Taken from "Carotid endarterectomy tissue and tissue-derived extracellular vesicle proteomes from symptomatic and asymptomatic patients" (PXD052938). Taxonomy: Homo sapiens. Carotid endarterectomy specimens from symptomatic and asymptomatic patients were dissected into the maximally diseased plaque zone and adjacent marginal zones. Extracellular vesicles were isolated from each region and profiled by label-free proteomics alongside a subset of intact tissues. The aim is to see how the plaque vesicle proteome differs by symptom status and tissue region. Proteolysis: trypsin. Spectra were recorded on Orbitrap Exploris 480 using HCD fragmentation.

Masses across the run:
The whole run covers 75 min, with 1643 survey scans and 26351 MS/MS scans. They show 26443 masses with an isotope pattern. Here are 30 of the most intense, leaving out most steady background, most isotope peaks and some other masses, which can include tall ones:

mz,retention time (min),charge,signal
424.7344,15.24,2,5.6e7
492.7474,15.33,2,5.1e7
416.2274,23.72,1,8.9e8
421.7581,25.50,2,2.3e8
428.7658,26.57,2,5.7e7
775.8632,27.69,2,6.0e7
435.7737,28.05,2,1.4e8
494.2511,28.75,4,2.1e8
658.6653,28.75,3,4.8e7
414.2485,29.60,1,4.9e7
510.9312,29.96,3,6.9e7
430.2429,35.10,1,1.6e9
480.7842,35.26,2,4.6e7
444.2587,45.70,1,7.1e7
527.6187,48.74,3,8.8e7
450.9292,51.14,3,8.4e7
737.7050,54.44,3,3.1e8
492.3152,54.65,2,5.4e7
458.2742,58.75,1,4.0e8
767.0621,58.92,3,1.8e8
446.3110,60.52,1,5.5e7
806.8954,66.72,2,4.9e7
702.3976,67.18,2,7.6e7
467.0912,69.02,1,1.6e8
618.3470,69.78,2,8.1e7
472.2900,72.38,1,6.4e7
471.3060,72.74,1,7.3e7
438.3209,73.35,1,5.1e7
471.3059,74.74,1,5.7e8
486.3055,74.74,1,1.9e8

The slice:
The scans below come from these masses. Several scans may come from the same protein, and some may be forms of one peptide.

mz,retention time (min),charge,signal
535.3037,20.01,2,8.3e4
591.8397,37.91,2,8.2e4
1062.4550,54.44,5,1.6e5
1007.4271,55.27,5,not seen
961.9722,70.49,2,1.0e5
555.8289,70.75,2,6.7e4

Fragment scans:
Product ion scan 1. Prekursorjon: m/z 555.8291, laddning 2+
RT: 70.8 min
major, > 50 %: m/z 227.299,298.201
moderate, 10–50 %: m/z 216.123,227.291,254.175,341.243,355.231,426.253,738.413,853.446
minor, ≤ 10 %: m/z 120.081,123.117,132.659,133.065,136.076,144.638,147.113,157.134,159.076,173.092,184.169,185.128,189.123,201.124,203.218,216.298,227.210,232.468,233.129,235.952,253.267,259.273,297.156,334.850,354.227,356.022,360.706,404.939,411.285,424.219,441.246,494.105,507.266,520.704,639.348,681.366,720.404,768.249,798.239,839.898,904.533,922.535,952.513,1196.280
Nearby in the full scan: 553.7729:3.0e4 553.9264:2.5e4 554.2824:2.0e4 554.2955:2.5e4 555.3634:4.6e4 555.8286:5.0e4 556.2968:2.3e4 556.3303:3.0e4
Ion assignments: 189.12 (y2 +LG) | 441.25 (b4) | 639.35 (b6 +PT) | 738.41 (b7 +V) | 922.54 (b9 +LA) | 355.23 (y4-18) | 424.22 (b4-17) | 720.40 (b7-18) | 904.53 (b9-18)
Potential peptides:
1) QNVVPTVLALG (prob. 80%)

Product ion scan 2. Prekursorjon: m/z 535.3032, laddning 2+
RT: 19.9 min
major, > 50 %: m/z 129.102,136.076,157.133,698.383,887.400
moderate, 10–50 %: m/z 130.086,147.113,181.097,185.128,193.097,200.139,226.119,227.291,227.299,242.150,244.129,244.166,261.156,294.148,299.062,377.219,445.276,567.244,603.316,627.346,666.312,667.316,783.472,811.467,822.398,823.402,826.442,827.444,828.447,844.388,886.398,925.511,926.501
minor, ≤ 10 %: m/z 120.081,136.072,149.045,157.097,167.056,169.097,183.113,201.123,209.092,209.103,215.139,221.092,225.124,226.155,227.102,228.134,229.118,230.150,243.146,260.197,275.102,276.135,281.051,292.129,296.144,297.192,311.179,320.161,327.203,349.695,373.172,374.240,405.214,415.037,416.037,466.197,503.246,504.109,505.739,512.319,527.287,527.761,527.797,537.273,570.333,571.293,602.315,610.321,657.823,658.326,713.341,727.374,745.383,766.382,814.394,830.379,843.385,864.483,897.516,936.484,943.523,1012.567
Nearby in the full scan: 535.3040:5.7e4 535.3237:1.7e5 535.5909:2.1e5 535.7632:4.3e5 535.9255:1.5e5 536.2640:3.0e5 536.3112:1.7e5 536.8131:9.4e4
Ion assignments: 147.11 (y1 +K) | 244.17 (y2 +P) | 185.13 (b2 +AL) | 242.15 (b3 +G) | 698.38 (b8) | 826.44 (b9 +Q) | 129.10 (y1-18) | 130.09 (y1-17) | 226.16 (y2-18) | 157.13 (a2)
Potential peptides:
1) ALGSAAQVQPK (prob. 90%)

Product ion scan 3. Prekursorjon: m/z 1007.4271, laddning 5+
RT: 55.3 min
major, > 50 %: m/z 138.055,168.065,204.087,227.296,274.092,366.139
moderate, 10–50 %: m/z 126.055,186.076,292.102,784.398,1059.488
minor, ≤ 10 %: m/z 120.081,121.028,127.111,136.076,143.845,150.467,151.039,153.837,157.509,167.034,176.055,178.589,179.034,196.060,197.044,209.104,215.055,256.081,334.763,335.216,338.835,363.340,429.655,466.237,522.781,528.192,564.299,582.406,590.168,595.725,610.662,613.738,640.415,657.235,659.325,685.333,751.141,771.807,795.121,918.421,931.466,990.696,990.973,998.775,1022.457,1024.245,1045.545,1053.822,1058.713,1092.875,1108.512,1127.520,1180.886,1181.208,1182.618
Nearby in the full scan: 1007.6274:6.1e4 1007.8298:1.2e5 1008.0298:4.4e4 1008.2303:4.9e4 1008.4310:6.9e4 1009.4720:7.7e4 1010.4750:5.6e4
Ion assignments: 209.10 (b2 +HA) | 685.33 (b6) | 784.40 (b7 +V) | 931.47 (b8 +F) | 466.24 (b8^2+) | 522.78 (b9^2+ +L) | 659.33 (b12^2+ +TDG) | 564.30 (b10-18^2+) | 138.06 (HexNAc fragment oxonium) | 168.07 (HexNAc-2H2O oxonium) | 186.08 (HexNAc-H2O oxonium) | 204.09 (HexNAc oxonium) | 274.09 (NeuAc-H2O oxonium) | 292.10 (NeuAc oxonium) | 366.14 (HexHexNAc oxonium) | 528.19 (Hex2HexNAc oxonium) | 657.24 (HexHexNAcNeuAc oxonium) | 1059.49 (Y1^3+) | 1181.21 (Y3^3+) | 120.08 (immonium F)
Potential peptides:
1) HAELSFVFLTDGVTGNDSLHESAHSM(ox)R plus an N-glycan near 2060 Da; its composition is open (prob. 90%)

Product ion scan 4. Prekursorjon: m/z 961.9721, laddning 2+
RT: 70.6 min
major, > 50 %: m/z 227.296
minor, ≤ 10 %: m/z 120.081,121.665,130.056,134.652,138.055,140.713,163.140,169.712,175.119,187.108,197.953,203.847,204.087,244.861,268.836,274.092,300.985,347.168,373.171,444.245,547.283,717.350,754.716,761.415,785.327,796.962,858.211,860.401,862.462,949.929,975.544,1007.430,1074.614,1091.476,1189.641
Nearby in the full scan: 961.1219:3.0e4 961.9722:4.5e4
Ion assignments: 175.12 (y1 +R) | 347.17 (y3 +GD) | 547.28 (y5 +SL) | 761.42 (y7 +TL) | 862.46 (y8 +T) | 975.54 (y9 +L) | 1074.61 (y10 +V) | 1189.64 (y11 +D) | 373.17 (b4) | 717.35 (y13-18^2+) | 785.33 (b8-64)
Potential peptides:
1) LGSDVDM(ox)DVLTTLSLGDR (prob. 99%)

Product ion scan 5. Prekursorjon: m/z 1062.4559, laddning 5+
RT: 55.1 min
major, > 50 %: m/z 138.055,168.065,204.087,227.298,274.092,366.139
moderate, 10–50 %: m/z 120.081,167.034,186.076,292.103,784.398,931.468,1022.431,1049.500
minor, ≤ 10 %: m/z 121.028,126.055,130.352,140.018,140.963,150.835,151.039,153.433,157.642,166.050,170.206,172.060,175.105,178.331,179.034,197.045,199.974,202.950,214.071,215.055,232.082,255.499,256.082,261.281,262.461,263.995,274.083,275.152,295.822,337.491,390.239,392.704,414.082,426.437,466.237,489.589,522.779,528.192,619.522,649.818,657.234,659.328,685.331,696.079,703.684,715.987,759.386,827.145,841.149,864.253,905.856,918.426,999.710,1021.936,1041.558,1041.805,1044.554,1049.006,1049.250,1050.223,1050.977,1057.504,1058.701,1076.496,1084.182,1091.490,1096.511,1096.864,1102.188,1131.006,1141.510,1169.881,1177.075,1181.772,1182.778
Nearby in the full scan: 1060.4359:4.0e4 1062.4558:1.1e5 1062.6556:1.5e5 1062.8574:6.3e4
Ion assignments: 649.82 (y11^2+) | 685.33 (b6) | 784.40 (b7 +V) | 392.70 (b7^2+) | 931.47 (b8 +F) | 466.24 (b8^2+) | 1044.55 (b9 +L) | 522.78 (b9^2+) | 659.33 (b12^2+ +TDG) | 759.39 (b14^2+ +VT) | 138.06 (HexNAc fragment oxonium) | 168.07 (HexNAc-2H2O oxonium) | 186.08 (HexNAc-H2O oxonium) | 204.09 (HexNAc oxonium) | 274.09 (NeuAc-H2O oxonium) | 292.10 (NeuAc oxonium) | 366.14 (HexHexNAc oxonium) | 528.19 (Hex2HexNAc oxonium) | 657.23 (HexHexNAcNeuAc oxonium) | 1102.19 (Y1^3+) | 1169.88 (Y2^3+) | 1049.25 (prec-64^5+) | 120.08 (immonium F)
Potential peptides:
1) HAELSFVFLTDGVTGN(HexNAc4Hex5NeuAc2)DSLHESAHSM(ox)RK at M+2 (prob. 90%)

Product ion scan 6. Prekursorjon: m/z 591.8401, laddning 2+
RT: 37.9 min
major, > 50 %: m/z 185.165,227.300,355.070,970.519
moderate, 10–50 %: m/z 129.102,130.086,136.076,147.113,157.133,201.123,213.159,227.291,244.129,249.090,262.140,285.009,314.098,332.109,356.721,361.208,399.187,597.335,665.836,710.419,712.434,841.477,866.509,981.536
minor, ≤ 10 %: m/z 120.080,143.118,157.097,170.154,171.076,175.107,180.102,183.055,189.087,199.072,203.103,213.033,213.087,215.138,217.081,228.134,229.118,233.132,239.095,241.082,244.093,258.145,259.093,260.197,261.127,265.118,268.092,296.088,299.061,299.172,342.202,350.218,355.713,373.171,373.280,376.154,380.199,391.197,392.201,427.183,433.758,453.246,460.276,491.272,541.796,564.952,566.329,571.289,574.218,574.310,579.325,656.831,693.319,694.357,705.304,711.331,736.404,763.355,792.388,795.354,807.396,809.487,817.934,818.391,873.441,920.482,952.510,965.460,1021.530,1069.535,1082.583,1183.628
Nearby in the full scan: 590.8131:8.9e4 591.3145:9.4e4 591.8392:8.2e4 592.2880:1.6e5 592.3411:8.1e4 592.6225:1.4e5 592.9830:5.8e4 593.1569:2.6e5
Ion assignments: 147.11 (y1 +K) | 260.20 (y2 +I) | 373.28 (y3 +L) | 712.43 (y6 +PQN) | 356.72 (y6^2+) | 841.48 (y7 +E) | 970.52 (y8 +E) | 213.16 (b2 +LV) | 342.20 (b3 +E) | 129.10 (y1-18) | 130.09 (y1-17) | 952.51 (y8-18) | 792.39 (b7-18) | 185.17 (a2) | 453.25 (internal PQNL) | 566.33 (internal PQNLI)
Potential peptides:
1) LVEEPQNLIK (prob. 99%)

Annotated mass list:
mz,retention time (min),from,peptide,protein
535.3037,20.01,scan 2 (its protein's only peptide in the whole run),ALGSAAQVQPK,GRIN3B (rests on one peptide)
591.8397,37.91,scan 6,LVEEPQNLIK,ALB
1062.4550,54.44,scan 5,HAELSFVFLTDGVTGN(HexNAc4Hex5NeuAc2)DSLHESAHSM(ox)RK at M+2,COL6A2
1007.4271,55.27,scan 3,HAELSFVFLTDGVTGNDSLHESAHSM(ox)R carrying about 2060 Da of N-glycan of unsettled composition,COL6A2
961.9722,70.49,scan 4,LGSDVDM(ox)DVLTTLSLGDR,COL6A2
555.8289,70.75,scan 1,QNVVPTVLALG (uncertain),"COL6A2, if the peptide is right"

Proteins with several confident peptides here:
- Scans 3, 4 and 5: 3 peptides of Collagen alpha-2(VI) chain (COL6A2, P12110). These scans cover residues 939-966 and 976-993 of its 1019 residues. Scan 1 may belong here too.